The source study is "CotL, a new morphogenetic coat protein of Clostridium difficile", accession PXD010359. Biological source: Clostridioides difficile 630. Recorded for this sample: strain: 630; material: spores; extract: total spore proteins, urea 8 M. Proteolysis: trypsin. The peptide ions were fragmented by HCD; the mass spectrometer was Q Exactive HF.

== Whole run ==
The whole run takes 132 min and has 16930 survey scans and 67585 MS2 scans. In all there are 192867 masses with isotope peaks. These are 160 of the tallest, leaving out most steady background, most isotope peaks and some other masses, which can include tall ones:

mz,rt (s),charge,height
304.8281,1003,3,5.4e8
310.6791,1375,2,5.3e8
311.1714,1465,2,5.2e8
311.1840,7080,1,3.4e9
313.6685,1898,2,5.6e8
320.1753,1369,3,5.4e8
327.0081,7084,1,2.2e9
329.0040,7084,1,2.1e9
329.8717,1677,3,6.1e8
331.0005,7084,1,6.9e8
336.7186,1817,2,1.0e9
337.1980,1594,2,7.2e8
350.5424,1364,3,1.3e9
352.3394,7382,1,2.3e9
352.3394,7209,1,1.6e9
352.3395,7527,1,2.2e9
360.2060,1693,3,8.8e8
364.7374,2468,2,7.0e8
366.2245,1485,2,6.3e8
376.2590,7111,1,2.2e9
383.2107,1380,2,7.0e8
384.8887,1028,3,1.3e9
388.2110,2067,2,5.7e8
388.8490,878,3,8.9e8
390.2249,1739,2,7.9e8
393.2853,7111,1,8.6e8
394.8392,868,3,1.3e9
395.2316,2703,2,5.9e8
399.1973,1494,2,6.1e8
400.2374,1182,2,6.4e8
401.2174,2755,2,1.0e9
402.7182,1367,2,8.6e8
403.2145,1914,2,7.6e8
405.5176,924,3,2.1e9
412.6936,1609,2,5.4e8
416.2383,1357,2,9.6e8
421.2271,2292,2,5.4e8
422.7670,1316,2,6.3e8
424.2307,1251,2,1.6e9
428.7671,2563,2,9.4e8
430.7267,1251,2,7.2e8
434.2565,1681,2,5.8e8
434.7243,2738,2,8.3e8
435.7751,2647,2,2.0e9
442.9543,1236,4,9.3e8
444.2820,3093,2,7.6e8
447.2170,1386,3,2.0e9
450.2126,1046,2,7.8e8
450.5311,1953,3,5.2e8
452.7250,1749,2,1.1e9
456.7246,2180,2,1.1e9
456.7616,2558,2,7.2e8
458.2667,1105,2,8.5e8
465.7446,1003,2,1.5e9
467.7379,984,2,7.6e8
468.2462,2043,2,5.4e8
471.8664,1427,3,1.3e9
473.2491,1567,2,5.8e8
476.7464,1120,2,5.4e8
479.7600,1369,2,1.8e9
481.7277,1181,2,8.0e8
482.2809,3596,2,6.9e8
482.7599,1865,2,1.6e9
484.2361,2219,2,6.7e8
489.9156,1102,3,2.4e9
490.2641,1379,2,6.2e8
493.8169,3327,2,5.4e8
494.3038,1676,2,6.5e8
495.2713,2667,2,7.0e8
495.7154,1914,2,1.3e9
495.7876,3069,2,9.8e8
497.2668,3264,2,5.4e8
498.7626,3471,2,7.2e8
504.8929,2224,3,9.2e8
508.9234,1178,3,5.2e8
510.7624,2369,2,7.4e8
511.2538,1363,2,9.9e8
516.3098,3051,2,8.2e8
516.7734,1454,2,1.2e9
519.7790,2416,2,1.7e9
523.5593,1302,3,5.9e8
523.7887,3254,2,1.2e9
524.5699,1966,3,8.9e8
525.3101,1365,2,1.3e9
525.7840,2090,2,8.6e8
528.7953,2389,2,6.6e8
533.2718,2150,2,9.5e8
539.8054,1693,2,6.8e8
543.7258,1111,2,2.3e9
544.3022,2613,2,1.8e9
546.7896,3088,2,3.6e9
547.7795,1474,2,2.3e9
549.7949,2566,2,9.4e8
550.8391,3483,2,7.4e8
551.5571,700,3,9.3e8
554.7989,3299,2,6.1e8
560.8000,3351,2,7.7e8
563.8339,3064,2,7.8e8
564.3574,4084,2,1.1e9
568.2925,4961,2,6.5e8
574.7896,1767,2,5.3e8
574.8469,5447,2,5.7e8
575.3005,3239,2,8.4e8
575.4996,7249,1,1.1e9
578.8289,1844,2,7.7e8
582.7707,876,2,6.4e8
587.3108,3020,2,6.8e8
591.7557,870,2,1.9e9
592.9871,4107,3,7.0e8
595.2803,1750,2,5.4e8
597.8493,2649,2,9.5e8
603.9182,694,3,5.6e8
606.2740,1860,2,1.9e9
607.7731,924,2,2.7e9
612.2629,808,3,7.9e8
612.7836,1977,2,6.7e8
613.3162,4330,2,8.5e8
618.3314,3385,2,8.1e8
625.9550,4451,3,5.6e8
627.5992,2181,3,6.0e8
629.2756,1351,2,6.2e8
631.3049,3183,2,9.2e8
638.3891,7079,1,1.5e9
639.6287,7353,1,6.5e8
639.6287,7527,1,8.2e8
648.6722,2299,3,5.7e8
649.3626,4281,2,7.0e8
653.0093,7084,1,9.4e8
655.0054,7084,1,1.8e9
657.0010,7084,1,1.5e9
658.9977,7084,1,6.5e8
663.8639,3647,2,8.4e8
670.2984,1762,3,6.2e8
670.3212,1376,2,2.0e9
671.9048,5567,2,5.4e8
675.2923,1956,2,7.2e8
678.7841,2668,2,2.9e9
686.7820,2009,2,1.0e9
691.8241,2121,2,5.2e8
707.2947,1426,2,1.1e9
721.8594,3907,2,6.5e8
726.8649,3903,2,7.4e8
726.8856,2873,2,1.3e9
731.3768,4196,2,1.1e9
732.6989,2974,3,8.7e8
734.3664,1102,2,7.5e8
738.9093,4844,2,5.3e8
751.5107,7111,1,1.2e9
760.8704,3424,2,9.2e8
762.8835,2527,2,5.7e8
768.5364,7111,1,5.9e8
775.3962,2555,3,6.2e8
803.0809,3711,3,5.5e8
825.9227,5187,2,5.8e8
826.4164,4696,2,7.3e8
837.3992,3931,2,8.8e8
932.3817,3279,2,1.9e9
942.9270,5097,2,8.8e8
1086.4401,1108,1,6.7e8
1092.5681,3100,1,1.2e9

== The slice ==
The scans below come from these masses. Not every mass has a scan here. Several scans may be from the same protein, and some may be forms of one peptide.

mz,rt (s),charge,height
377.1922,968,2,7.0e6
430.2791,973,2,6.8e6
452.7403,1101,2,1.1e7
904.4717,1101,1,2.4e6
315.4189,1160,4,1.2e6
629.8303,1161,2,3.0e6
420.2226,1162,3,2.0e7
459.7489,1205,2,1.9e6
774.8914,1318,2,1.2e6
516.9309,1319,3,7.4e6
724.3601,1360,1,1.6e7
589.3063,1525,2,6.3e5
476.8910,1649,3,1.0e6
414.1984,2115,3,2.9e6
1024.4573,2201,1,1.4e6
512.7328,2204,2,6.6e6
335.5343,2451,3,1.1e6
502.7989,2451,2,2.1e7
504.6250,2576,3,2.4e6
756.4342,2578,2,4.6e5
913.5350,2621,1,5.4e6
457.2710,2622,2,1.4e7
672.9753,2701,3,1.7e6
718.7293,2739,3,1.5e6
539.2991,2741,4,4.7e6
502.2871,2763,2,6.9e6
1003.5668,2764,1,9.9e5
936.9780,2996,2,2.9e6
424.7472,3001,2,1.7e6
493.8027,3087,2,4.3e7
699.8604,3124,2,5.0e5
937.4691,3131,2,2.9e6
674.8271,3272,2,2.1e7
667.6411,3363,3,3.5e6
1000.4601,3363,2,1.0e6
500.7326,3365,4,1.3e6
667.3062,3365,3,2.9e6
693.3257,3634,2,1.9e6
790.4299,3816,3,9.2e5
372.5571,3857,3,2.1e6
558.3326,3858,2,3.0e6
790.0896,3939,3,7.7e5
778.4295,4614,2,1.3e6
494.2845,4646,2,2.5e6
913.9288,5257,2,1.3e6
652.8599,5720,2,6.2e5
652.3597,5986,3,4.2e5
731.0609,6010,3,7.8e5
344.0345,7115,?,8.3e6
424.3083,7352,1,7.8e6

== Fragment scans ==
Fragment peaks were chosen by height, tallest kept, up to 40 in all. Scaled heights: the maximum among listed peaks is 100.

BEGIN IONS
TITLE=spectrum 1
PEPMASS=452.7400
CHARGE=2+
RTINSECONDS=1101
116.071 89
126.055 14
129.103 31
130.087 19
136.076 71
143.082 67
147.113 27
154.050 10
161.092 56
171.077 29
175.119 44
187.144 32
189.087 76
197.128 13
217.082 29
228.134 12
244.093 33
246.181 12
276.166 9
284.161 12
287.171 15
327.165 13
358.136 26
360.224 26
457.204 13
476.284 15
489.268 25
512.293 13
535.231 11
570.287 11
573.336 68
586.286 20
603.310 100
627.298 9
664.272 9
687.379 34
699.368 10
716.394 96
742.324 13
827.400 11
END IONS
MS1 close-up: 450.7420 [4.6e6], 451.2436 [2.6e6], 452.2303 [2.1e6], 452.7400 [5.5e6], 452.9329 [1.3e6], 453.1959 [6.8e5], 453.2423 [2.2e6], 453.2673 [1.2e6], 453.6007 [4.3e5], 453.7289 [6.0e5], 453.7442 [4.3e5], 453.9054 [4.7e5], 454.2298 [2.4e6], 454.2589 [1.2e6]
Peaks accounted for: 147.11: y1+; 246.18: y2+; 360.22: y3+; 489.27: y4+; 603.31: y5+; 716.39: y6+; 189.09: b2+; 129.10: y1-H2O+; 130.09: y1-NH3+; 586.29: y5-NH3+; 699.37: y6-NH3+; 171.08: b2-H2O+; 284.16: b3-H2O+; 161.09: a2+; 228.13: internal LN; 244.09: internal NE; 358.14: internal NEN; 457.20: internal NENV
Proposed peptide: STLNENVK (very high, 99%)
From: TIGR00299 family protein (BN1095_210097, A0A069APS5)

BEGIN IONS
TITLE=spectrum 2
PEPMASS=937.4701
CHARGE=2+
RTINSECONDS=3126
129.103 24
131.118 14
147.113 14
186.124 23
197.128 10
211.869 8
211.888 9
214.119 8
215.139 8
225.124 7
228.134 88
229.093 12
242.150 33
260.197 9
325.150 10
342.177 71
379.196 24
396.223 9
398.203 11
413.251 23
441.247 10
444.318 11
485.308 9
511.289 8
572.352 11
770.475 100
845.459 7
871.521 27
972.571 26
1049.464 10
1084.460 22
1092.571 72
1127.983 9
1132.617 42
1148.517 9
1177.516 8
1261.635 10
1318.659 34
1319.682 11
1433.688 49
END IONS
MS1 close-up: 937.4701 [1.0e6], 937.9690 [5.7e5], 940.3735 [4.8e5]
Peaks accounted for: 147.11: y1+; 260.20: y2+; 444.32: y4+; 770.48: y8+; 871.52: y9+; 972.57: y10+; 1132.62: y11+; 1261.64: y12+; 1318.66: y13+; 1433.69: y14+; 228.13: b2+; 342.18: b3+; 441.25: b4+; 129.10: y1-H2O+; 325.15: b3-NH3+; 413.25: a4+; 186.12: internal NV-CO; 214.12: internal NV; 229.09: internal NN; 398.20: internal PTGAA; 511.29: internal PTGAAI
Proposed peptide: LNNVN[Deamidated]GEC[Carbamidomethyl]TTPTGAAIIK (high, 90%)
From: TIGR00299 family protein (BN1095_210097, A0A069APS5)

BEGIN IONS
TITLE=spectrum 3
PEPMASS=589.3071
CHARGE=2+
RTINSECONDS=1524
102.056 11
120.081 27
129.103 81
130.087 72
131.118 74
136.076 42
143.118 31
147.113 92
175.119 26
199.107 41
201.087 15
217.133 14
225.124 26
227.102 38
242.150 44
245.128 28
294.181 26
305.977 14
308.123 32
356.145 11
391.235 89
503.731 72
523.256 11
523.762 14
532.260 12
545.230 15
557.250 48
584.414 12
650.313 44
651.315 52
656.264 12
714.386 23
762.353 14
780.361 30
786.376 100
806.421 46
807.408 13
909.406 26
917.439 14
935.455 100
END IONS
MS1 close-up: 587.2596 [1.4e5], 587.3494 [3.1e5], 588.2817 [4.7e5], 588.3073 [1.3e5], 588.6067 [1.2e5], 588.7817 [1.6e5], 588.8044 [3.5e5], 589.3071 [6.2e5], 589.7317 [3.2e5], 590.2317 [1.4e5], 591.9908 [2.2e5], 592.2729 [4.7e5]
Peaks accounted for: 147.11: y1+; 294.18: y2+; 391.24: y3+; 806.42: y7+; 935.46: y8+; 532.26: y9++; 242.15: b2+; 786.38: b7+; 129.10: y1-H2O+; 130.09: y1-NH3+; 917.44: y8-H2O+; 523.26: y9-H2O++; 225.12: b2-NH3+; 217.13: internal PF-CO; 245.13: internal PF; 102.06: imm E; 120.08: imm F; 523.76: y9-H2O++ isotope
Proposed peptide: LQESGRDPFK at M+1 (very high, 99%)
From: Lysine--tRNA ligase (lysS, Q181F2)

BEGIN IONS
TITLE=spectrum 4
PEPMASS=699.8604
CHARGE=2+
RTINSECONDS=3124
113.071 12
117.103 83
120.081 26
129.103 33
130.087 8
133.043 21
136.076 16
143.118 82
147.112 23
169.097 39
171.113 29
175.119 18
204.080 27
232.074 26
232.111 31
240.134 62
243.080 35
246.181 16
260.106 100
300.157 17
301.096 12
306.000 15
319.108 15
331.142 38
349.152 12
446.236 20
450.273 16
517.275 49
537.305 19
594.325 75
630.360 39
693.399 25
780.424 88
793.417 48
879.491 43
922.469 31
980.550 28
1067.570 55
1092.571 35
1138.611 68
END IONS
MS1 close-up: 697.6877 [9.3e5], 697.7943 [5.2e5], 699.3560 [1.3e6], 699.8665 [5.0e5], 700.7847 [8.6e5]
Peaks accounted for: 147.11: y1+; 246.18: y2+; 450.27: y4+; 537.31: y5+; 594.33: y6+; 693.40: y7+; 780.42: y8+; 879.49: y9+; 980.55: y10+; 1067.57: y11+; 1138.61: y12+; 260.11: b2+; 331.14: b3+; 129.10: y1-H2O+; 130.09: y1-NH3+; 232.11: a2+; 204.08: internal C[Carbamidomethyl]A-CO; 232.07: internal C[Carbamidomethyl]A; 301.10: internal C[Carbamidomethyl]AS-H2O; 319.11: internal C[Carbamidomethyl]AS; 349.15: internal GSGF; 120.08: imm F; 133.04: imm C(cam)
Proposed peptide: VC[Carbamidomethyl]ASTVSVGSGFVK at M+1 (very high, 99%)
From: TIGR00299 family protein (BN1095_210097, A0A069APS5)

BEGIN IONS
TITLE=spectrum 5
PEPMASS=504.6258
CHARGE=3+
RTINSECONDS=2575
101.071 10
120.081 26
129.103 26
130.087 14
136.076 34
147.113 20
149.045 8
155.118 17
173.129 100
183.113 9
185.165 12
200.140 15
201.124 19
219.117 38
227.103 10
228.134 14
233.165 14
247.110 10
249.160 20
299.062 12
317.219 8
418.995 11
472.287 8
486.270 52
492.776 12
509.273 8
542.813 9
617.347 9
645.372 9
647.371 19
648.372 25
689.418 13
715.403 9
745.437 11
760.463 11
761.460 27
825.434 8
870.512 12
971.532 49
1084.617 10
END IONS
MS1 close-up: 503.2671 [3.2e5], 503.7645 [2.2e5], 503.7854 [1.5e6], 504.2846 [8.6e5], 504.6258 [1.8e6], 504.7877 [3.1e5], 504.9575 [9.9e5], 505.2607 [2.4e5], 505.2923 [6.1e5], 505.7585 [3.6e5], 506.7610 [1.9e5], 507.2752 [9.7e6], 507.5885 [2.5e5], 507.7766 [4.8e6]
Peaks accounted for: 147.11: y1+; 317.22: y3+; 617.35: y5+; 745.44: y6+; 971.53: y8+; 486.27: y8++; 1084.62: y9+; 542.81: y9++; 201.12: b2+; 129.10: y1-H2O+; 130.09: y1-NH3+; 647.37: y11-H2O++; 183.11: b2-H2O+; 173.13: a2+; 200.14: internal QV-CO; 227.10: internal PE; 228.13: internal QV; 101.07: imm Q; 136.08: imm Y
Proposed peptide: SLQVLPEKYHGLK (very high, 99%)
From: Lysine--tRNA ligase (lysS, Q181F2)

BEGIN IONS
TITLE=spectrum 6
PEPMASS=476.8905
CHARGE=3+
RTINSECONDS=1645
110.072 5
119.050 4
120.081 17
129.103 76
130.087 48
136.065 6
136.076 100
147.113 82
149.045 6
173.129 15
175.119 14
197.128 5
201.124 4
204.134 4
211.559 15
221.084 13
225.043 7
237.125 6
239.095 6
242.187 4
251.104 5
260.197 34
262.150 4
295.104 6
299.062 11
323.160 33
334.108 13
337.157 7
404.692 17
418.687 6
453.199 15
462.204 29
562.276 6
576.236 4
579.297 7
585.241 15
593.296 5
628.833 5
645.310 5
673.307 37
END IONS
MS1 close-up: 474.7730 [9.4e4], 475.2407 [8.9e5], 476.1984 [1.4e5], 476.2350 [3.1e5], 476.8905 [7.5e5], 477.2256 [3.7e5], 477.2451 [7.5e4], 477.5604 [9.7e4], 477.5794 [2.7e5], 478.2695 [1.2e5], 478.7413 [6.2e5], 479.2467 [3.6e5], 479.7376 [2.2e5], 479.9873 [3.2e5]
Peaks accounted for: 147.11: y1+; 260.20: y2+; 593.30: y5+; 673.31: b5+; 337.16: b5++; 418.69: b6++; 462.20: b7++; 585.24: b9++; 129.10: y1-H2O+; 130.09: y1-NH3+; 242.19: y2-H2O+; 453.20: b7-H2O++; 576.24: b9-H2O++; 251.10: a2+; 645.31: a5+; 334.11: internal SMD; 110.07: imm H; 136.08: imm Y
Proposed peptide: YDRTHYSMDIK (high, 85%)
From: Lysine--tRNA ligase (lysS, Q181F2)

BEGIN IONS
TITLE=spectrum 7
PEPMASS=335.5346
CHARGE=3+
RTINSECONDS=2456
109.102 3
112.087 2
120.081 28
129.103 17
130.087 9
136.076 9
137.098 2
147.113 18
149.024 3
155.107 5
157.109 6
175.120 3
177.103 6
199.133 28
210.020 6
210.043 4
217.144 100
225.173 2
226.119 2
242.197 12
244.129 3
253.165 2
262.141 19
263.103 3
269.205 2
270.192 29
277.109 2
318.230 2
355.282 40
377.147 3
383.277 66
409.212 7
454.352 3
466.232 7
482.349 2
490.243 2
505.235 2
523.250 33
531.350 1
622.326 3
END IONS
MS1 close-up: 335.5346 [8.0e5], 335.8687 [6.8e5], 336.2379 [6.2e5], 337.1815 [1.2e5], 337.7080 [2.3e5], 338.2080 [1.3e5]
Peaks accounted for: 147.11: y1+; 262.14: y2+; 409.21: y3+; 466.23: y4+; 523.25: y5+; 622.33: y6+; 270.19: b2+; 383.28: b3+; 482.35: b4+; 129.10: y1-H2O+; 130.09: y1-NH3+; 244.13: y2-H2O+; 505.24: y5-H2O+; 253.17: b2-NH3+; 242.20: a2+; 355.28: a3+; 454.35: a4+; 263.10: internal FD; 377.15: internal GGFD; 112.09: imm R-NH3; 120.08: imm F
Proposed peptide: RLIVGGFDK (very high, 99%)
From: Lysine--tRNA ligase (lysS, Q181F2)

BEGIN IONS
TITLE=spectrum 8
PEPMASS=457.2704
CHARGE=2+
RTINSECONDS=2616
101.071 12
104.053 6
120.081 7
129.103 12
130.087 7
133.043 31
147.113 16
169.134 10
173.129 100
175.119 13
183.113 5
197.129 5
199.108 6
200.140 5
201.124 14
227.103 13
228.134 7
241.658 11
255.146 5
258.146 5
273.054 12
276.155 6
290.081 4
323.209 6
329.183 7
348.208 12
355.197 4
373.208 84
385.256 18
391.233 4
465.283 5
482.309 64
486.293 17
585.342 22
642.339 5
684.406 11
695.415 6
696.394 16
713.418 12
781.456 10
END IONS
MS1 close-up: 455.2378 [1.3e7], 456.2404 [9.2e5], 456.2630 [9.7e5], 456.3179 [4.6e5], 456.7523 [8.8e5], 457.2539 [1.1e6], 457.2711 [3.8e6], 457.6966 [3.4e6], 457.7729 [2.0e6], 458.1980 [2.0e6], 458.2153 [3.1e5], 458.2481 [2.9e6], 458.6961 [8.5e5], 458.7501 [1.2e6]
Compared with scan 5, this peptide measures about 598.33 Da lighter. Shared peaks include scan 5's b2+ and y1+. Moved by the same mass: that scan's y8+ to 373.21 (y3+ here), y9+ to 486.29 (y4+ here).
Peaks accounted for: 147.11: y1+; 276.16: y2+; 373.21: y3+; 486.29: y4+; 713.42: y6+; 201.12: b2+; 329.18: b3+; 129.10: y1-H2O+; 130.09: y1-NH3+; 258.15: y2-H2O+; 355.20: y3-H2O+; 695.42: y6-H2O+; 696.39: y6-NH3+; 348.21: y6-H2O++; 183.11: b2-H2O+; 173.13: a2+; 199.11: internal PE-CO; 200.14: internal QV-CO; 227.10: internal PE; 228.13: internal QV; 101.07: imm Q
Proposed peptide: SLQVLPEK (very high, 99%)
From: Lysine--tRNA ligase (lysS, Q181F2)

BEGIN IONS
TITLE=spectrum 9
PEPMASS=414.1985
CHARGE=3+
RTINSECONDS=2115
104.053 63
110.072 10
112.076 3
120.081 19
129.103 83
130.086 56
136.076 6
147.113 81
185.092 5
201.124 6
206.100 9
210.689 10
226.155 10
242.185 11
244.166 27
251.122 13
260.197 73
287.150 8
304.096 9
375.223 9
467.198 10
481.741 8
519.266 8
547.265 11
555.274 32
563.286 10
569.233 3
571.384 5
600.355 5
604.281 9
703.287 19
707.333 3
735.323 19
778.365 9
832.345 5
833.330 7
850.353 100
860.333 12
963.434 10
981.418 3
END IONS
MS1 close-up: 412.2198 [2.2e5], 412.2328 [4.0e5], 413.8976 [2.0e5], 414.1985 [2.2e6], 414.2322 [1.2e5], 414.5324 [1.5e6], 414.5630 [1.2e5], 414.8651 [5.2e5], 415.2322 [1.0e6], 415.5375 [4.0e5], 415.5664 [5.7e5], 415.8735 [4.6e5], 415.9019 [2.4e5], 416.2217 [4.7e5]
Peaks accounted for: 147.11: y1+; 260.20: y2+; 375.22: y3+; 563.29: y5+; 481.74: y8++; 555.27: y9++; 735.32: b6+; 129.10: y1-H2O+; 130.09: y1-NH3+; 242.19: y2-H2O+; 251.12: a2+; 707.33: a6+; 304.10: internal GMD; 547.27: internal FRNE; 104.05: imm M; 120.08: imm F
Proposed peptide: MFRNEGMDLK (very high, 99%)
From: Lysine--tRNA ligase (lysS, Q181F2)

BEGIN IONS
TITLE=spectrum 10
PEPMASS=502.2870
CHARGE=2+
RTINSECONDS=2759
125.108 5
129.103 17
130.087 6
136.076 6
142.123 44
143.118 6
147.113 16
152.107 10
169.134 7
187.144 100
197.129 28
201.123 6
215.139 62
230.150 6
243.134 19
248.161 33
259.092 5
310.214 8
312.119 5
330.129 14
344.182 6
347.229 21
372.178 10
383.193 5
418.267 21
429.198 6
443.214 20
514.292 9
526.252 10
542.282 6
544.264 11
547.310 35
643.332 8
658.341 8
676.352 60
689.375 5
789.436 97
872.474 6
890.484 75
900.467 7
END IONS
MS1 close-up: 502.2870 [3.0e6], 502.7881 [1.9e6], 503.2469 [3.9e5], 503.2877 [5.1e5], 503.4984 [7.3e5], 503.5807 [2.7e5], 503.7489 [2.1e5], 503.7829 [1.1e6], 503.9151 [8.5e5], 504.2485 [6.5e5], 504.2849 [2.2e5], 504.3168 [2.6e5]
Peaks accounted for: 147.11: y1+; 547.31: y5+; 789.44: y7+; 890.48: y8+; 215.14: b2+; 344.18: b3+; 129.10: y1-H2O+; 130.09: y1-NH3+; 872.47: y8-H2O+; 197.13: b2-H2O+; 187.14: a2+; 201.12: internal IS; 243.13: internal EI
Proposed peptide: LTEISAEIK (high, 85%)
From: Nuclease SbcCD subunit C (SAMEA1402399_02625, A0AB74QFS7)

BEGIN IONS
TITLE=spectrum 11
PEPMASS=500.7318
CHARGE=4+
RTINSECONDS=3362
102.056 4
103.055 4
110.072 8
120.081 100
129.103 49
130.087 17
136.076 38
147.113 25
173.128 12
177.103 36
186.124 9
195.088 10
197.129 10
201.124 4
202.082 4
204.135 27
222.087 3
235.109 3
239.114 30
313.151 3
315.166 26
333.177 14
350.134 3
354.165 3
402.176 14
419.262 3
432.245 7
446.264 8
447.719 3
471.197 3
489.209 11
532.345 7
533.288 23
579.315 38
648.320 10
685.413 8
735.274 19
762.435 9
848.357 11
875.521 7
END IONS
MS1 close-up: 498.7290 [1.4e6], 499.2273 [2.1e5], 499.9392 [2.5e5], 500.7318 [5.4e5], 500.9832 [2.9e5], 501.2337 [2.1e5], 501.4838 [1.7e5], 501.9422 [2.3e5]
Peaks accounted for: 147.11: y1+; 204.14: y2+; 333.18: y3+; 446.26: y4+; 533.29: y5+; 648.32: y6+; 239.11: b2+; 402.18: b3+; 489.21: b4+; 735.27: b6+; 848.36: b7+; 129.10: y1-H2O+; 130.09: y1-NH3+; 186.12: y2-H2O+; 315.17: y3-H2O+; 471.20: b4-H2O+; 173.13: internal SL-CO; 201.12: internal SL; 350.13: internal FDS; 102.06: imm E; 110.07: imm H; 120.08: imm F; 136.08: imm Y
Proposed peptide: THYSMDIKDNFDSLEGK (very high, 99%)
From: Lysine--tRNA ligase (lysS, Q181F2)

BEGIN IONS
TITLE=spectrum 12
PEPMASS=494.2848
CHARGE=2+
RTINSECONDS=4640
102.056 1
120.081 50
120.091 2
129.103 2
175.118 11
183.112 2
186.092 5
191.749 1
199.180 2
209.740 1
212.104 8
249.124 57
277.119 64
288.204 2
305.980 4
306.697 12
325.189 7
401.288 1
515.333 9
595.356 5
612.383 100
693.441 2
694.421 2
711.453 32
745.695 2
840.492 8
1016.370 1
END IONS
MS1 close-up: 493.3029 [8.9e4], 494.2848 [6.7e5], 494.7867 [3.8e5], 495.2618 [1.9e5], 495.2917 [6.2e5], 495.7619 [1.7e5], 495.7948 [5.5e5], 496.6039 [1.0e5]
Peaks accounted for: 175.12: y1+; 288.20: y2+; 401.29: y3+; 515.33: y4+; 612.38: y5+; 306.70: y5++; 711.45: y6+; 840.49: y7+; 277.12: b2+; 595.36: y5-NH3+; 694.42: y6-NH3+; 249.12: a2+; 212.10: internal PN; 325.19: internal PNI; 102.06: imm E; 120.08: imm F
Proposed peptide: FEVPNILR (very high, 99%)
From: TIGR00299 family protein (BN1095_210097, A0A069APS5)

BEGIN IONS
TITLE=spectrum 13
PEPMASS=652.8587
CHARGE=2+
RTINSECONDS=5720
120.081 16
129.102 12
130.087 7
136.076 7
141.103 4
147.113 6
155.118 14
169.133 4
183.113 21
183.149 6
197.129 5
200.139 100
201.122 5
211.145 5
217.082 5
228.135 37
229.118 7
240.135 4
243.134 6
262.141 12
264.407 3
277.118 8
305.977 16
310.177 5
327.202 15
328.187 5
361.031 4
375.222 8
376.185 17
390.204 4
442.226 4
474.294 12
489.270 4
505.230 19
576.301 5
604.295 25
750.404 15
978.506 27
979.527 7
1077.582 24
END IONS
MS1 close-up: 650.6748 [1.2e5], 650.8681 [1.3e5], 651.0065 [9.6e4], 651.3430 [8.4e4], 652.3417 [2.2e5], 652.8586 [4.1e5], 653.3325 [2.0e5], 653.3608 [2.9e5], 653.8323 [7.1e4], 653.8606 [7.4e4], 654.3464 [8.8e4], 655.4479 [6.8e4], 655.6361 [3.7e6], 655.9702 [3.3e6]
Peaks accounted for: 147.11: y1+; 262.14: y2+; 375.22: y3+; 474.29: y4+; 750.40: y6+; 978.51: y8+; 1077.58: y9+; 228.14: b2+; 327.20: b3+; 442.23: b4+; 129.10: y1-H2O+; 130.09: y1-NH3+; 310.18: b3-NH3+; 200.14: a2+; 201.12: internal DI-CO; 229.12: internal DI; 277.12: internal FE; 328.19: internal LVD; 376.19: internal DIF; 390.20: internal IFE; 489.27: internal IFEV; 505.23: internal DIFE; 120.08: imm F
Proposed peptide: NLVDIFEVIDK (very high, 99%)
From: TIGR00299 family protein (BN1095_210097, A0A069APS5)

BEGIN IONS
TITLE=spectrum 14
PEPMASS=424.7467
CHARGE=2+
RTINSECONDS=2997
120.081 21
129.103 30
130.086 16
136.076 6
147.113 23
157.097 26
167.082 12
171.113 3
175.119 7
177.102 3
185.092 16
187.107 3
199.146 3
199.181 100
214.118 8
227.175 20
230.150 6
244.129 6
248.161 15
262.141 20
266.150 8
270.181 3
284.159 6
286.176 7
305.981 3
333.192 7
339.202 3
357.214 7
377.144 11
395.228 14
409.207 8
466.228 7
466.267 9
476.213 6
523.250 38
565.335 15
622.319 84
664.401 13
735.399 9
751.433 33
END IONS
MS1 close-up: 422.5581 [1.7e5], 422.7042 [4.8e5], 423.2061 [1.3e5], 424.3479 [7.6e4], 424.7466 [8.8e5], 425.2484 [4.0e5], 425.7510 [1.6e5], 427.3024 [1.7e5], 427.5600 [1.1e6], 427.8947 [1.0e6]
Compared with scan 7, this peptide measures about 156.10 Da lighter. The peaks in common include that scan's y1+, y2+, y3+, y4+, y5+ and y6+. Shifted by that mass: that scan's b3+ to 227.18 (b2+ here).
Peaks accounted for: 147.11: y1+; 262.14: y2+; 409.21: y3+; 466.23: y4+; 523.25: y5+; 622.32: y6+; 735.40: y7+; 227.18: b2+; 129.10: y1-H2O+; 130.09: y1-NH3+; 244.13: y2-H2O+; 199.18: a2+; 157.10: internal VG; 214.12: internal VGG; 270.18: internal IVG; 377.14: internal GGFD; 120.08: imm F
Proposed peptide: LIVGGFDK (very high, 99%)
From: Lysine--tRNA ligase (lysS, Q181F2)

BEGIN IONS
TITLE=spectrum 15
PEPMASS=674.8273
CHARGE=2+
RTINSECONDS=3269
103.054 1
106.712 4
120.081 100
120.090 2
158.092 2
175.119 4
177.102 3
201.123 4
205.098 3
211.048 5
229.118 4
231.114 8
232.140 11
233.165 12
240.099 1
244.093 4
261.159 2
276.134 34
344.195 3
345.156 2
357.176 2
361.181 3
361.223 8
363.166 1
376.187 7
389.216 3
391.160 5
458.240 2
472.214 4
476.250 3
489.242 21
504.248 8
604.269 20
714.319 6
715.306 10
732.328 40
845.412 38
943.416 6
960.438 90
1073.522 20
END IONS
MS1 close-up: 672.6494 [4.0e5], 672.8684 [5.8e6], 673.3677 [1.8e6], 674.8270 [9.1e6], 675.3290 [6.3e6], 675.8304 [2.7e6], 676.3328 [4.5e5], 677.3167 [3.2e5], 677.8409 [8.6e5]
Peaks accounted for: 175.12: y1+; 232.14: y2+; 361.18: y3+; 489.24: y4+; 604.27: y5+; 732.33: y6+; 845.41: y7+; 960.44: y8+; 1073.52: y9+; 276.13: b3+; 389.22: b4+; 504.25: b5+; 158.09: y1-NH3+; 472.21: y4-NH3+; 714.32: y6-H2O+; 715.31: y6-NH3+; 943.42: y8-NH3+; 361.22: a4+; 476.25: a5+; 177.10: internal GF-CO; 201.12: internal ID-CO; 205.10: internal GF; 229.12: internal ID; 233.17: internal FI-CO; 244.09: internal QD; 261.16: internal FI; 357.18: internal DIQ; 376.19: internal FID; 120.08: imm F
Proposed peptide: AGFIDIQDQEGR (very high, 99%)
From: Lysine--tRNA ligase (lysS, Q181F2)

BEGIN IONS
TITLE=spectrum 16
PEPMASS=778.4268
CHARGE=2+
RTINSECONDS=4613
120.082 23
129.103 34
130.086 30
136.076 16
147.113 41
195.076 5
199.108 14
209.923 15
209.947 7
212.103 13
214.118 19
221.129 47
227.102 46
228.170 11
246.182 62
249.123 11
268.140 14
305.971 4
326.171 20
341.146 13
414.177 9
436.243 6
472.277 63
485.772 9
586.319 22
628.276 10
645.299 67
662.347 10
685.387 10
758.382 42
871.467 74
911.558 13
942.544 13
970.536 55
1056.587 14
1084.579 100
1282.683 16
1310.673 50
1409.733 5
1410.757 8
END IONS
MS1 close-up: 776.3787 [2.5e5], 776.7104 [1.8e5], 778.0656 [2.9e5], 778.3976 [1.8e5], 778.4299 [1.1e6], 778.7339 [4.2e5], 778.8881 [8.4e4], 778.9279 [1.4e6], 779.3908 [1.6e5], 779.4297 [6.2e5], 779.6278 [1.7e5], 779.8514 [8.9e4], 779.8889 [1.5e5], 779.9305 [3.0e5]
Peaks accounted for: 147.11: y1+; 246.18: y2+; 472.28: y4+; 586.32: y5+; 685.39: y6+; 911.56: y8+; 268.14: b2+; 645.30: b5+; 758.38: b6+; 871.47: b7+; 970.54: b8+; 485.77: b8++; 1084.58: b9+; 1310.67: b11+; 1409.73: b12+; 129.10: y1-H2O+; 130.09: y1-NH3+; 228.17: y2-H2O+; 414.18: b3-NH3+; 628.28: b5-NH3+; 942.54: a8+; 1056.59: a9+; 1282.68: a11+; 199.11: internal PE-CO; 212.10: internal NP; 214.12: internal VN; 227.10: internal PE; 326.17: internal PEV; 341.15: internal NPE; 136.08: imm Y
Proposed peptide: [Gln->pyro-Glu]-QRYVDLIVNPEVK (very high, 99%)
From: Lysine--tRNA ligase (lysS, Q181F2)

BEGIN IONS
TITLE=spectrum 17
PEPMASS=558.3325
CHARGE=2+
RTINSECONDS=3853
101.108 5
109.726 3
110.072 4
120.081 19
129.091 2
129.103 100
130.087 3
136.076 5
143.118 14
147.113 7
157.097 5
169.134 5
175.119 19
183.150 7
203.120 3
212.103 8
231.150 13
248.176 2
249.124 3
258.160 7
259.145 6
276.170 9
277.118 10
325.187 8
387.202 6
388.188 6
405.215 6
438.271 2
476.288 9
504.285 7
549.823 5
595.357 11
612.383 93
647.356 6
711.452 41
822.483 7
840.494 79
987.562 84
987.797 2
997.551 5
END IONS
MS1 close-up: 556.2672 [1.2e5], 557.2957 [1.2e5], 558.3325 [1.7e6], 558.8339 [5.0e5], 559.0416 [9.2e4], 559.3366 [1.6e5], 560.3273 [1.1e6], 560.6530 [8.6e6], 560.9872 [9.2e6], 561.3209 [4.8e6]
Compared with scan 12, this peptide measures about 128.10 Da heavier. Shared peaks include scan 12's y1+, y5+, y6+ and y7+. Shifted by that mass: scan 12's b2+ to 405.22 (b3+ here).
Peaks accounted for: 175.12: y1+; 612.38: y5+; 711.45: y6+; 840.49: y7+; 987.56: y8+; 276.17: b2+; 405.22: b3+; 504.29: b4+; 595.36: y5-NH3+; 822.48: y7-H2O+; 258.16: b2-H2O+; 259.15: b2-NH3+; 387.20: b3-H2O+; 388.19: b3-NH3+; 101.11: a1+; 248.18: a2+; 476.29: a4+; 549.82: precursor-NH3++; 212.10: internal PN; 249.12: internal FE-CO; 277.12: internal FE; 325.19: internal PNI; 438.27: internal PNIL; 120.08: imm F
Proposed peptide: KFEVPNILR (very high, 99%)
From: TIGR00299 family protein (BN1095_210097, A0A069APS5)

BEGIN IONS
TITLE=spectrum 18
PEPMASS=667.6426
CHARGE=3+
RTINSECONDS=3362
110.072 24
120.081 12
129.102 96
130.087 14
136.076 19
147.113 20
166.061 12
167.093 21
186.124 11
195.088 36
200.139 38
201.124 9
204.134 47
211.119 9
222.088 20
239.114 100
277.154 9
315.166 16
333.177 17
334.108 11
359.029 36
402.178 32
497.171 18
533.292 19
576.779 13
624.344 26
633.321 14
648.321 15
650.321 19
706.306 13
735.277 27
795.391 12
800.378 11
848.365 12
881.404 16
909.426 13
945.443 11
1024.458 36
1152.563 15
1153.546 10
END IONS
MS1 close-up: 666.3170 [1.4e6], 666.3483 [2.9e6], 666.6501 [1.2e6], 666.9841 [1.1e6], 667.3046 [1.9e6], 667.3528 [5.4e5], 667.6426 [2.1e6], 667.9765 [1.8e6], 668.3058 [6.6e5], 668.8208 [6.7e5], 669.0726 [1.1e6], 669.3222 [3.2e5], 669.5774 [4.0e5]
Peaks accounted for: 147.11: y1+; 204.13: y2+; 333.18: y3+; 167.09: y3++; 533.29: y5+; 648.32: y6+; 795.39: y7+; 909.43: y8+; 1024.46: y9+; 1152.56: y10+; 576.78: y10++; 633.32: y11++; 881.40: y15++; 239.11: b2+; 402.18: b3+; 735.28: b6+; 848.37: b7+; 129.10: y1-H2O+; 130.09: y1-NH3+; 186.12: y2-H2O+; 315.17: y3-H2O+; 211.12: a2+; 201.12: internal SL; 334.11: internal SMD; 497.17: internal YSMD; 110.07: imm H; 120.08: imm F; 136.08: imm Y
Proposed peptide: THYSMDIKDNFDSLEGK at M+1 (very high, 99%)
From: Lysine--tRNA ligase (lysS, Q181F2)

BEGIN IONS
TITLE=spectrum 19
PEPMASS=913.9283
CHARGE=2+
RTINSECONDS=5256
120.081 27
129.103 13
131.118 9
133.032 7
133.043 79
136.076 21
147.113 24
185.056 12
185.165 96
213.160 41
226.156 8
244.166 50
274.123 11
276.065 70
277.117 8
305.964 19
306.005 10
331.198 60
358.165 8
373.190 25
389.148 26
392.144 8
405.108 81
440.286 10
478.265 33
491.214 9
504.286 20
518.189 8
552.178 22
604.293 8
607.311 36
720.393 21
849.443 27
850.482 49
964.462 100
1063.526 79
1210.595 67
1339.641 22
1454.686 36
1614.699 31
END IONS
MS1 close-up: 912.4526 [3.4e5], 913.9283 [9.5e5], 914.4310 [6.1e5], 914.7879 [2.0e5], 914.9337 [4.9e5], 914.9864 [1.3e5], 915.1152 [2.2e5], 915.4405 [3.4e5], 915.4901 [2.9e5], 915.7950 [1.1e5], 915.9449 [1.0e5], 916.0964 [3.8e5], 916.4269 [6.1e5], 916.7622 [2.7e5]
Peaks accounted for: 147.11: y1+; 244.17: y2+; 331.20: y3+; 478.27: y4+; 607.31: y5+; 720.39: y6+; 849.44: y7+; 964.46: y8+; 1063.53: y9+; 1210.60: y10+; 1339.64: y11+; 1454.69: y12+; 1614.70: y13+; 213.16: b2+; 373.19: b3+; 129.10: y1-H2O+; 226.16: y2-H2O+; 185.17: a2+; 274.12: internal LC[Carbamidomethyl]; 276.07: internal C[Carbamidomethyl]D; 277.12: internal EF; 389.15: internal LC[Carbamidomethyl]D; 392.14: internal DEF; 405.11: internal C[Carbamidomethyl]DE; 491.21: internal DEFV; 518.19: internal LC[Carbamidomethyl]DE; 552.18: internal C[Carbamidomethyl]DEF; 120.08: imm F; 133.04: imm C(cam)
Proposed peptide: VLC[Carbamidomethyl]DEFVDELEFSPK (very high, 99%)
From: TIGR00299 family protein (BN1095_210097, A0A069APS5)

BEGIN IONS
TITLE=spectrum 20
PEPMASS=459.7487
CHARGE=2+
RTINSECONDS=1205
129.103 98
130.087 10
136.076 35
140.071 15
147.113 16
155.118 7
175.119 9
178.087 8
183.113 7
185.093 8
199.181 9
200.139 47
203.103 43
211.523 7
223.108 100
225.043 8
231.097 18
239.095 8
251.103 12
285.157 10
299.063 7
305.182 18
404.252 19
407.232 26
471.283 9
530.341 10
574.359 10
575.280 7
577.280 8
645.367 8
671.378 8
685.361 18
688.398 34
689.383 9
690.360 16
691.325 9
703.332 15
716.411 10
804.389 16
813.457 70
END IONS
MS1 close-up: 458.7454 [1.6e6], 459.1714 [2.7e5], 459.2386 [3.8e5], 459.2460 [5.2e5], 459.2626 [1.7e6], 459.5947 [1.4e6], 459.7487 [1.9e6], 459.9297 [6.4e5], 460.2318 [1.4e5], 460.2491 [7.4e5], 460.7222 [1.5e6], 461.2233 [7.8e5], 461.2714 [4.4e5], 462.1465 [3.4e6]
Peaks accounted for: 147.11: y1+; 305.18: y3+; 404.25: y4+; 574.36: y6+; 688.40: y7+; 231.10: b2+; 129.10: y1-H2O+; 130.09: y1-NH3+; 671.38: y7-NH3+; 203.10: a2+; 285.16: internal NGI
Proposed peptide: TENGIVGTK (very high, 99%)
From: TIGR00299 family protein (BN1095_210097, A0A069APS5)

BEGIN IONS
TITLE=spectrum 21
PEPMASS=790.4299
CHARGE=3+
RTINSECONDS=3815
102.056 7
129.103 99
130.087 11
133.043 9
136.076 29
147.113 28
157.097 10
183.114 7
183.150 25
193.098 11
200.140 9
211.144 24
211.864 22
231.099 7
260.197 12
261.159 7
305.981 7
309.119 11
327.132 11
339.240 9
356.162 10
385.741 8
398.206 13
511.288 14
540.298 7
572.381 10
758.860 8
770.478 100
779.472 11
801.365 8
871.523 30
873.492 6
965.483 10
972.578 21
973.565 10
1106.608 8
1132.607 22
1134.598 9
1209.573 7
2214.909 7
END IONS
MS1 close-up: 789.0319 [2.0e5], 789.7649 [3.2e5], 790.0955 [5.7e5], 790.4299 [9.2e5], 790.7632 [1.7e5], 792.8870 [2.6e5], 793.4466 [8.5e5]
Peaks accounted for: 147.11: y1+; 260.20: y2+; 572.38: y6+; 770.48: y8+; 385.74: y8++; 871.52: y9+; 972.58: y10+; 1132.61: y11+; 157.10: b2+; 130.09: y1-NH3+; 129.10: a2+; 183.15: internal PI-CO; 211.14: internal PI; 339.24: internal PIK; 398.21: internal PTGAA; 511.29: internal PTGAAI; 102.06: imm E; 133.04: imm C(cam)
Proposed peptide: GVPIKLNNVNGEC[Carbamidomethyl]TTPTGAAIIK at M+2 (high, 85%)
From: TIGR00299 family protein (BN1095_210097, A0A069APS5)

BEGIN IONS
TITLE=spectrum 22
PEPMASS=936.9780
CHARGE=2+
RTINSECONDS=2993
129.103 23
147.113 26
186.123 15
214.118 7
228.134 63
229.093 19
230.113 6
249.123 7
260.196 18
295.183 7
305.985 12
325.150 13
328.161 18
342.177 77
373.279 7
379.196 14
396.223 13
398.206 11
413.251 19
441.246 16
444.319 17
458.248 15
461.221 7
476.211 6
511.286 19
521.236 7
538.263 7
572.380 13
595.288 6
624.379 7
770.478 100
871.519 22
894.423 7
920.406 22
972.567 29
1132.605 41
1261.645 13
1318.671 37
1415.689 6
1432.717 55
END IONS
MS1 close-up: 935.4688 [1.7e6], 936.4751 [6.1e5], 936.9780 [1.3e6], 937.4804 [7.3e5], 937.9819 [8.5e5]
Against scan 2, this peptide measures about 0.98 Da lighter. Shared peaks include scan 2's y2+, y4+, y8+, y9+, y10+, y11+, y12+ and y13+. Shifted by that mass: scan 2's y14+ to 1432.72.
Peaks accounted for: 147.11: y1+; 260.20: y2+; 373.28: y3+; 444.32: y4+; 572.38: y6+; 770.48: y8+; 871.52: y9+; 972.57: y10+; 1132.61: y11+; 1261.65: y12+; 1318.67: y13+; 1432.72: y14+; 228.13: b2+; 342.18: b3+; 441.25: b4+; 129.10: y1-H2O+; 1415.69: y14-NH3+; 325.15: b3-NH3+; 538.26: b5-NH3+; 595.29: b6-NH3+; 413.25: a4+; 186.12: internal NV-CO; 214.12: internal NV; 229.09: internal NN; 230.11: internal TGA; 328.16: internal NNV; 398.21: internal PTGAA; 511.29: internal PTGAAI
Proposed peptide: LNNVNGEC[Carbamidomethyl]TTPTGAAIIK (very high, 99%)
From: TIGR00299 family protein (BN1095_210097, A0A069APS5)

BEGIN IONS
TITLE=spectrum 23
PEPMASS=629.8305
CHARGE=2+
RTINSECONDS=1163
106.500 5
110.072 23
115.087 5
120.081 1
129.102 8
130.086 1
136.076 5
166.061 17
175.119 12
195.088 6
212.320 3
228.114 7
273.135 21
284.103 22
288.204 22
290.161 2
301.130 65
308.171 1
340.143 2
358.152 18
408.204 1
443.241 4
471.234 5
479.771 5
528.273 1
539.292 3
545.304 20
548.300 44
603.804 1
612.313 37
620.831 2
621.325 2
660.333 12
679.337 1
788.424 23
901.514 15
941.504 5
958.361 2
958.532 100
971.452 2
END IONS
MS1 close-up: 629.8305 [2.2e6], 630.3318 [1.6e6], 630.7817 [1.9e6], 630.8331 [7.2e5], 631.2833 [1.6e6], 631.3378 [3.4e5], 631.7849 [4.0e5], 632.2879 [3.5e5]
Peaks accounted for: 175.12: y1+; 288.20: y2+; 545.30: y4+; 660.33: y5+; 788.42: y6+; 901.51: y7+; 958.53: y8+; 479.77: y8++; 548.30: y9++; 301.13: b2+; 358.15: b3+; 471.23: b4+; 971.45: b8+; 528.27: y4-NH3+; 941.50: y8-NH3+; 539.29: y9-H2O++; 340.14: b3-H2O+; 273.14: a2+; 443.24: a4+; 620.83: precursor-H2O++; 621.33: precursor-NH3++; 195.09: internal HG; 308.17: internal HGL; 110.07: imm H; 136.08: imm Y
Proposed peptide: YHGLKDQELR (very high, 99%)
From: Lysine--tRNA ligase (lysS, Q181F2)

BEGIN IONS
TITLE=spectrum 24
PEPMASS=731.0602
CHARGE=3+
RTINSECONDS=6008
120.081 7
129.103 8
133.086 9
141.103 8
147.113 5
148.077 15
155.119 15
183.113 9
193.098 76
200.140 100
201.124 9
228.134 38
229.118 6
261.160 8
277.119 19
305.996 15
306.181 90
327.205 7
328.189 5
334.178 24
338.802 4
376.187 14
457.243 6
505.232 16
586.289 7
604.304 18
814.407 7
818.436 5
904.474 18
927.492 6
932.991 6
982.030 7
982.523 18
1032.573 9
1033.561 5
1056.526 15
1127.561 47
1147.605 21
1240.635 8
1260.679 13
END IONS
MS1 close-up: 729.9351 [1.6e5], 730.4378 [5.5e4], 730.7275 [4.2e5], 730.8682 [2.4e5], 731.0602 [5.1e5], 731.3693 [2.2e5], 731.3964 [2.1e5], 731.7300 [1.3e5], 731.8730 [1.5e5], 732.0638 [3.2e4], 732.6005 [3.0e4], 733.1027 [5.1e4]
Peaks accounted for: 147.11: y1+; 904.47: y8+; 1032.57: y9+; 1147.61: y10+; 1260.68: y11+; 818.44: y14++; 982.03: y17++; 228.13: b2+; 327.21: b3+; 129.10: y1-H2O+; 586.29: y5-NH3+; 814.41: b7-NH3+; 200.14: a2+; 328.19: internal LVD; 376.19: internal DIF; 505.23: internal DIFE; 120.08: imm F; 982.52: y17++ isotope
Proposed peptide: NLVDIFEVIDKSTLNENVK at M+1 (high, 90%)
From: TIGR00299 family protein (BN1095_210097, A0A069APS5)

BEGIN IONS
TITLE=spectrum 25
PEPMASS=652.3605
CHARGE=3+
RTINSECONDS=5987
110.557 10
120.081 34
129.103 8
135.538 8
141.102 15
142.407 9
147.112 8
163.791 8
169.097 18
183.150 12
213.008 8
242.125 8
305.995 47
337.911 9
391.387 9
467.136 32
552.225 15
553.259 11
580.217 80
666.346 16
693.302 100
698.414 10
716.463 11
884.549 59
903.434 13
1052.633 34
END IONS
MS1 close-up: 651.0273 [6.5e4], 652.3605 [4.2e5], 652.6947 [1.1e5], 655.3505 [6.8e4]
Peaks accounted for: 147.11: y1+; 716.46: y6+; 884.55: y8+; 1052.63: y10+; 467.14: b4+; 580.22: b5+; 693.30: b6+; 903.43: b8+; 129.10: y1-H2O+; 552.23: a5+; 141.10: internal PA-CO; 169.10: internal PA
Proposed peptide: C[Pyro-carbamidomethyl]EHGIIPIPAPATIEILK (very low, 35%)
From: TIGR00299 family protein (BN1095_210097, A0A069APS5), if the peptide is right

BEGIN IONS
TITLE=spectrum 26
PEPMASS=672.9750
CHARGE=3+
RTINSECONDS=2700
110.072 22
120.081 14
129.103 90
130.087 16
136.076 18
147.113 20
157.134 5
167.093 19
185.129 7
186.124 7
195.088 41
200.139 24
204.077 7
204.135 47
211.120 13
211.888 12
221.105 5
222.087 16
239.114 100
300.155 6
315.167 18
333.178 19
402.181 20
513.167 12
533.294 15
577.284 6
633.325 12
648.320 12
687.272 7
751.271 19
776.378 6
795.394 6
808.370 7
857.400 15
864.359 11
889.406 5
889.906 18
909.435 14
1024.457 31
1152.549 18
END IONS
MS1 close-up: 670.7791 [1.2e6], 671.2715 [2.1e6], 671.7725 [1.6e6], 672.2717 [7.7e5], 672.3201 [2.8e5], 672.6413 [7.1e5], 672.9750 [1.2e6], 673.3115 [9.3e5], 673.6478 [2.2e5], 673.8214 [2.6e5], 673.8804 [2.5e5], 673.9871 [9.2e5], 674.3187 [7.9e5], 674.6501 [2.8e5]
Peaks accounted for: 147.11: y1+; 204.14: y2+; 333.18: y3+; 167.09: y3++; 533.29: y5+; 648.32: y6+; 795.39: y7+; 909.44: y8+; 1024.46: y9+; 1152.55: y10+; 633.33: y11++; 889.41: y15++; 239.11: b2+; 402.18: b3+; 751.27: b6+; 864.36: b7+; 129.10: y1-H2O+; 130.09: y1-NH3+; 186.12: y2-H2O+; 315.17: y3-H2O+; 857.40: y15-CH4SO++; 221.11: b2-H2O+; 687.27: b6-CH4SO+; 211.12: a2+; 300.16: internal LEG; 513.17: internal YSM[Oxidation]D; 110.07: imm H; 120.08: imm F; 136.08: imm Y; 889.91: y15++ isotope
Proposed peptide: THYSM[Oxidation]DIKDNFDSLEGK at M+1 (very high, 99%)
From: Lysine--tRNA ligase (lysS, Q181F2)

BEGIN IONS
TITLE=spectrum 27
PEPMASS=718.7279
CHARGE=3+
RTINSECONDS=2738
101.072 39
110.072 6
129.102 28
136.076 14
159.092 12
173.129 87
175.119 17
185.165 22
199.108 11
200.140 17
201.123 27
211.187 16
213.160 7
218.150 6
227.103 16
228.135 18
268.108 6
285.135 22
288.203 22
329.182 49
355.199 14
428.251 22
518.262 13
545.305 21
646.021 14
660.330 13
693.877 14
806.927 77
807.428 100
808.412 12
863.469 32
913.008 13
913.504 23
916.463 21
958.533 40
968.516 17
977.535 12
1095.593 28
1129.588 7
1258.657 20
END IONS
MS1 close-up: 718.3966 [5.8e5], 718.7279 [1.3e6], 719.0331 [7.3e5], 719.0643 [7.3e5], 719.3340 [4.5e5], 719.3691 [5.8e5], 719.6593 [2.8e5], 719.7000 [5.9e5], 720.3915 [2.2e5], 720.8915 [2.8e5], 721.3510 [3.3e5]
Peaks accounted for: 175.12: y1+; 288.20: y2+; 545.31: y4+; 660.33: y5+; 958.53: y8+; 1095.59: y9+; 1258.66: y10+; 693.88: y11++; 806.93: y13++; 863.47: y14++; 913.01: y15++; 201.12: b2+; 329.18: b3+; 428.25: b4+; 968.52: y16-NH3++; 173.13: a2+; 185.17: internal VL-CO; 199.11: internal PE-CO; 200.14: internal QV-CO; 213.16: internal VL; 227.10: internal PE; 228.14: internal QV; 355.20: internal PEK; 518.26: internal PEKY; 101.07: imm Q; 110.07: imm H; 136.08: imm Y; 807.43: y13++ isotope; 913.50: y15++ isotope
Proposed peptide: SLQVLPEKYHGLKDQELR at M+1 (very high, 99%)
From: Lysine--tRNA ligase (lysS, Q181F2)

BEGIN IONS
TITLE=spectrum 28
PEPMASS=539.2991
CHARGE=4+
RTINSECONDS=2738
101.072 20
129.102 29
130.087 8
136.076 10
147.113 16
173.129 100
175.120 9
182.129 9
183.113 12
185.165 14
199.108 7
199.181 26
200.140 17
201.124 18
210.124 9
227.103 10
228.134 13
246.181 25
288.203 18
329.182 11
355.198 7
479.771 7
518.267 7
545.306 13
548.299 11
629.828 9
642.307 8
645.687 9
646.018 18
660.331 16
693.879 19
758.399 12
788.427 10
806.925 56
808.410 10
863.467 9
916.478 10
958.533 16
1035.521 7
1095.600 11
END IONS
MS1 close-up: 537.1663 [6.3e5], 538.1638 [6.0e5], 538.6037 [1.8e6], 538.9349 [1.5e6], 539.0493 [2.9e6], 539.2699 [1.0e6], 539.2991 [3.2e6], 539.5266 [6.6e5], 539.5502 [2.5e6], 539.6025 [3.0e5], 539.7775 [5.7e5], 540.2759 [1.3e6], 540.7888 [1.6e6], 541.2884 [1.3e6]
Peaks accounted for: 175.12: y1+; 288.20: y2+; 545.31: y4+; 660.33: y5+; 788.43: y6+; 958.53: y8+; 479.77: y8++; 1095.60: y9+; 548.30: y9++; 629.83: y10++; 693.88: y11++; 758.40: y12++; 806.93: y13++; 863.47: y14++; 201.12: b2+; 329.18: b3+; 183.11: b2-H2O+; 173.13: a2+; 199.11: internal PE-CO; 200.14: internal QV-CO; 227.10: internal PE; 228.13: internal QV; 355.20: internal PEK; 101.07: imm Q; 136.08: imm Y
Proposed peptide: SLQVLPEKYHGLKDQELR at M+1 (very high, 99%)
From: Lysine--tRNA ligase (lysS, Q181F2)

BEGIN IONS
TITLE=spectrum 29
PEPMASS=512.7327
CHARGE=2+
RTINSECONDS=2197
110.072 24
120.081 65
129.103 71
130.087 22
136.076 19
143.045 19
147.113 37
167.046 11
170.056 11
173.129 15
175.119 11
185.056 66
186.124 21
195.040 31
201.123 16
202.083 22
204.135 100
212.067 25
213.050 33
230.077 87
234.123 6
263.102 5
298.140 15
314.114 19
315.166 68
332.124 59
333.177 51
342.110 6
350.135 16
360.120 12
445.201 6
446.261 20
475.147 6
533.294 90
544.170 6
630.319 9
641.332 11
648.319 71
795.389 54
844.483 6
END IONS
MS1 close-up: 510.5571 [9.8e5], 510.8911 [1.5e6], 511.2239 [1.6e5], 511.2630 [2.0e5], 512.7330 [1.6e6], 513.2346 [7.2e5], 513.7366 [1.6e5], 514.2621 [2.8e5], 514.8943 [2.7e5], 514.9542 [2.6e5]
Relative to scan 11, this peptide measures about 975.45 Da lighter. Recurring here: that scan's y1+, y2+, y3+, y4+, y5+ and y6+.
Peaks accounted for: 147.11: y1+; 204.14: y2+; 333.18: y3+; 446.26: y4+; 533.29: y5+; 648.32: y6+; 795.39: y7+; 230.08: b2+; 129.10: y1-H2O+; 130.09: y1-NH3+; 186.12: y2-H2O+; 315.17: y3-H2O+; 212.07: b2-H2O+; 213.05: b2-NH3+; 360.12: b3-NH3+; 475.15: b4-NH3+; 202.08: a2+; 173.13: internal SL-CO; 201.12: internal SL; 263.10: internal FD; 332.12: internal FDS-H2O; 350.14: internal FDS; 120.08: imm F
Proposed peptide: DNFDSLEGK (very high, 99%)
From: Lysine--tRNA ligase (lysS, Q181F2)

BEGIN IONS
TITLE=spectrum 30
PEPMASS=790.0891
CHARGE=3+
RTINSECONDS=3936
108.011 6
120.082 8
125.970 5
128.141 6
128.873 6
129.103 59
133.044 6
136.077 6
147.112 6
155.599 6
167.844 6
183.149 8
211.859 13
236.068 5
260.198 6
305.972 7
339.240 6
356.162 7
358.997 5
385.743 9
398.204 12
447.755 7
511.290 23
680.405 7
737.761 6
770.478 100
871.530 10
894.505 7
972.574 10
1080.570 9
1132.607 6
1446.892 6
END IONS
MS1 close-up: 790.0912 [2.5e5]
Relative to scan 2, this peptide measures about 494.32 Da heavier. Shared peaks include scan 2's y1+, y2+, y8+, y9+, y10+ and y11+.
Peaks accounted for: 147.11: y1+; 260.20: y2+; 770.48: y8+; 385.74: y8++; 871.53: y9+; 972.57: y10+; 1132.61: y11+; 129.10: a2+; 339.24: internal PIK; 398.20: internal PTGAA; 511.29: internal PTGAAI; 133.04: imm C(cam)
Proposed peptide: GVPIKLNNVN[Deamidated]GEC[Carbamidomethyl]TTPTGAAIIK (moderate, 65%); GVPIKLN[Deamidated]NVNGEC[Carbamidomethyl]TTPTGAAIIK (very low, 10%); GVPIKLNN[Deamidated]VNGEC[Carbamidomethyl]TTPTGAAIIK (very low, 10%)
From: TIGR00299 family protein (BN1095_210097, A0A069APS5)

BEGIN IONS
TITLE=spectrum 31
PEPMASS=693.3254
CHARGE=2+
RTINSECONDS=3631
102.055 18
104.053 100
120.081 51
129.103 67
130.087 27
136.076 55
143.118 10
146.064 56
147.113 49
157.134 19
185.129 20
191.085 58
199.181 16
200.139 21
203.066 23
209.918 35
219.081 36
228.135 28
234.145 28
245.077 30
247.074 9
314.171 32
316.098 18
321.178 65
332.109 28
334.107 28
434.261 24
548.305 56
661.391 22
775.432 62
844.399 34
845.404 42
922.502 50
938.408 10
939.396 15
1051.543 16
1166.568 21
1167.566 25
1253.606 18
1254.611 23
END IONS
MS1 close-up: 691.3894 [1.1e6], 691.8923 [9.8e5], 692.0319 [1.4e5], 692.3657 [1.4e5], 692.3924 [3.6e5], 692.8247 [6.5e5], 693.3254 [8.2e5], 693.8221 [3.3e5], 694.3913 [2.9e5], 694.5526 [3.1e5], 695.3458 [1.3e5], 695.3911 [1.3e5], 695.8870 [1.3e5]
Peaks accounted for: 147.11: y1+; 234.15: y2+; 321.18: y3+; 434.26: y4+; 548.31: y5+; 661.39: y6+; 775.43: y7+; 922.50: y8+; 1051.54: y9+; 1166.57: y10+; 1253.61: y11+; 219.08: b2+; 334.11: b3+; 129.10: y1-H2O+; 130.09: y1-NH3+; 316.10: b3-H2O+; 191.09: a2+; 200.14: internal NI-CO; 203.07: internal SD; 228.14: internal NI; 245.08: internal DE; 332.11: internal SDE; 102.06: imm E; 104.05: imm M; 120.08: imm F; 1167.57: y10+ isotope; 1254.61: y11+ isotope
Proposed peptide: MSDEFNINISSK at M+1 (very high, 99%)
From: TIGR00299 family protein (BN1095_210097, A0A069APS5)

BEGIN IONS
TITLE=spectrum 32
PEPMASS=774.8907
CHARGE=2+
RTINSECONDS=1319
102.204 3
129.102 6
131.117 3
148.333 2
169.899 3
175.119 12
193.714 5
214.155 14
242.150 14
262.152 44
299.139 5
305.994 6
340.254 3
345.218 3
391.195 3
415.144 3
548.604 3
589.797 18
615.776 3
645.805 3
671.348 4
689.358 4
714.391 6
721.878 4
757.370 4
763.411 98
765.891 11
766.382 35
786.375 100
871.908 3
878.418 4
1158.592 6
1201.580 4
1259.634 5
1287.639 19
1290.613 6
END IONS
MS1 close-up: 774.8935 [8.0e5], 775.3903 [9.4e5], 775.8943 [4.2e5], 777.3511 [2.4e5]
Peaks accounted for: 175.12: y1+; 262.15: y2+; 391.20: y3+; 763.41: y6+; 589.80: y10++; 242.15: b2+; 671.35: b6+; 786.38: b7+; 1158.59: b10+; 1287.64: b11+; 1290.61: y11-NH3+; 645.81: y11-NH3++; 214.16: a2+; 1259.63: a11+; 765.89: precursor-H2O++; 766.38: precursor-NH3++
Proposed peptide: LQESGRDPFKESR (very high, 99%)
From: Lysine--tRNA ligase (lysS, Q181F2)

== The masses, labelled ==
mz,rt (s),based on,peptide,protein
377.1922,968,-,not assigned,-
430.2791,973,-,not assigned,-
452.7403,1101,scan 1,STLNENVK,TIGR00299 family protein (A0A069APS5)
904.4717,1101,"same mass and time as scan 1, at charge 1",STLNENVK,TIGR00299 family protein (A0A069APS5)
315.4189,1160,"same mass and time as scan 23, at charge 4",YHGLKDQELR,lysS
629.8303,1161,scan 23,YHGLKDQELR,lysS
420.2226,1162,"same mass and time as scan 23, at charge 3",YHGLKDQELR,lysS
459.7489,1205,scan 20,TENGIVGTK,TIGR00299 family protein (A0A069APS5)
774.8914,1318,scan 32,LQESGRDPFKESR,lysS
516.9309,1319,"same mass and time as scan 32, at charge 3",LQESGRDPFKESR,lysS
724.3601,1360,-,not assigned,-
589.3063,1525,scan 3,LQESGRDPFK at M+1,lysS
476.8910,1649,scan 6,YDRTHYSMDIK,lysS
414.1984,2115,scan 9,MFRNEGMDLK,lysS
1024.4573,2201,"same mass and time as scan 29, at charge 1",DNFDSLEGK,lysS
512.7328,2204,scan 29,DNFDSLEGK,lysS
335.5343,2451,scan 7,RLIVGGFDK,lysS
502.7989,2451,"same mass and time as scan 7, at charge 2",RLIVGGFDK,lysS
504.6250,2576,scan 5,SLQVLPEKYHGLK,lysS
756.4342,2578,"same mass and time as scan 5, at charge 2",SLQVLPEKYHGLK,lysS
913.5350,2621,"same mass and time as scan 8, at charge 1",SLQVLPEK,lysS
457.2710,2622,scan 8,SLQVLPEK,lysS
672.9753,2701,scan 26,THYSM[Oxidation]DIKDNFDSLEGK at M+1,lysS
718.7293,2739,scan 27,SLQVLPEKYHGLKDQELR at M+1,lysS
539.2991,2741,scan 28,SLQVLPEKYHGLKDQELR at M+1,lysS
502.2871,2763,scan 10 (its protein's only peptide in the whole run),LTEISAEIK,Nuclease SbcCD subunit C (A0AB74QFS7) (rests on one peptide)
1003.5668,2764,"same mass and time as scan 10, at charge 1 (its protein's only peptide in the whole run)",LTEISAEIK,Nuclease SbcCD subunit C (A0AB74QFS7) (rests on one peptide)
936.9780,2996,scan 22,LNNVNGEC[Carbamidomethyl]TTPTGAAIIK,TIGR00299 family protein (A0A069APS5)
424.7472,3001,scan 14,LIVGGFDK,lysS
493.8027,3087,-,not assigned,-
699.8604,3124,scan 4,VC[Carbamidomethyl]ASTVSVGSGFVK at M+1,TIGR00299 family protein (A0A069APS5)
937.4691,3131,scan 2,LNNVN[Deamidated]GEC[Carbamidomethyl]TTPTGAAIIK,TIGR00299 family protein (A0A069APS5)
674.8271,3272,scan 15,AGFIDIQDQEGR,lysS
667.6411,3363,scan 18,THYSMDIKDNFDSLEGK at M+1,lysS
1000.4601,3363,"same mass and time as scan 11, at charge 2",THYSMDIKDNFDSLEGK,lysS
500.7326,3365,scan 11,THYSMDIKDNFDSLEGK,lysS
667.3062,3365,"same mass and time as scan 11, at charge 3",THYSMDIKDNFDSLEGK,lysS
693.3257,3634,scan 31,MSDEFNINISSK at M+1,TIGR00299 family protein (A0A069APS5)
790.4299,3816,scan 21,GVPIKLNNVNGEC[Carbamidomethyl]TTPTGAAIIK at M+2,TIGR00299 family protein (A0A069APS5)
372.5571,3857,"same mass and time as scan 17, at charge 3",KFEVPNILR,TIGR00299 family protein (A0A069APS5)
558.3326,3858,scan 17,KFEVPNILR,TIGR00299 family protein (A0A069APS5)
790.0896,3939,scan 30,GVPIKLNNVN[Deamidated]GEC[Carbamidomethyl]TTPTGAAIIK (uncertain),TIGR00299 family protein (A0A069APS5)
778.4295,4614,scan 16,[Gln->pyro-Glu]-QRYVDLIVNPEVK,lysS
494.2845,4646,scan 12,FEVPNILR,TIGR00299 family protein (A0A069APS5)
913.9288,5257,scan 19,VLC[Carbamidomethyl]DEFVDELEFSPK,TIGR00299 family protein (A0A069APS5)
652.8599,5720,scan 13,NLVDIFEVIDK,TIGR00299 family protein (A0A069APS5)
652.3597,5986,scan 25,C[Pyro-carbamidomethyl]EHGIIPIPAPATIEILK (only a guess),"TIGR00299 family protein (A0A069APS5), if the peptide is right"
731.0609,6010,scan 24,NLVDIFEVIDKSTLNENVK at M+1,TIGR00299 family protein (A0A069APS5)
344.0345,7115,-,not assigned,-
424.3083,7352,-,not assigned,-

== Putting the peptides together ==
- Scans 1, 2, 4, 12, 13, 17, 19, 20, 21, 22, 24, 30 and 31: 11 peptides of TIGR00299 family protein (BN1095_210097, A0A069APS5). These scans cover residues 42-62, 75-93, 147-160, 179-216 and 226-234 of its 246 residues. Scan 25 may belong here too.
- Scans 3, 5, 6, 7, 8, 9, 11, 14, 15, 16, 18, 23, 26, 27, 28, 29 and 32: 14 peptides of Lysine--tRNA ligase (lysS, Q181F2). These scans cover residues 31-63, 80-91, 145-162, 165-177, 242-250 and 257-266 of its 509 residues.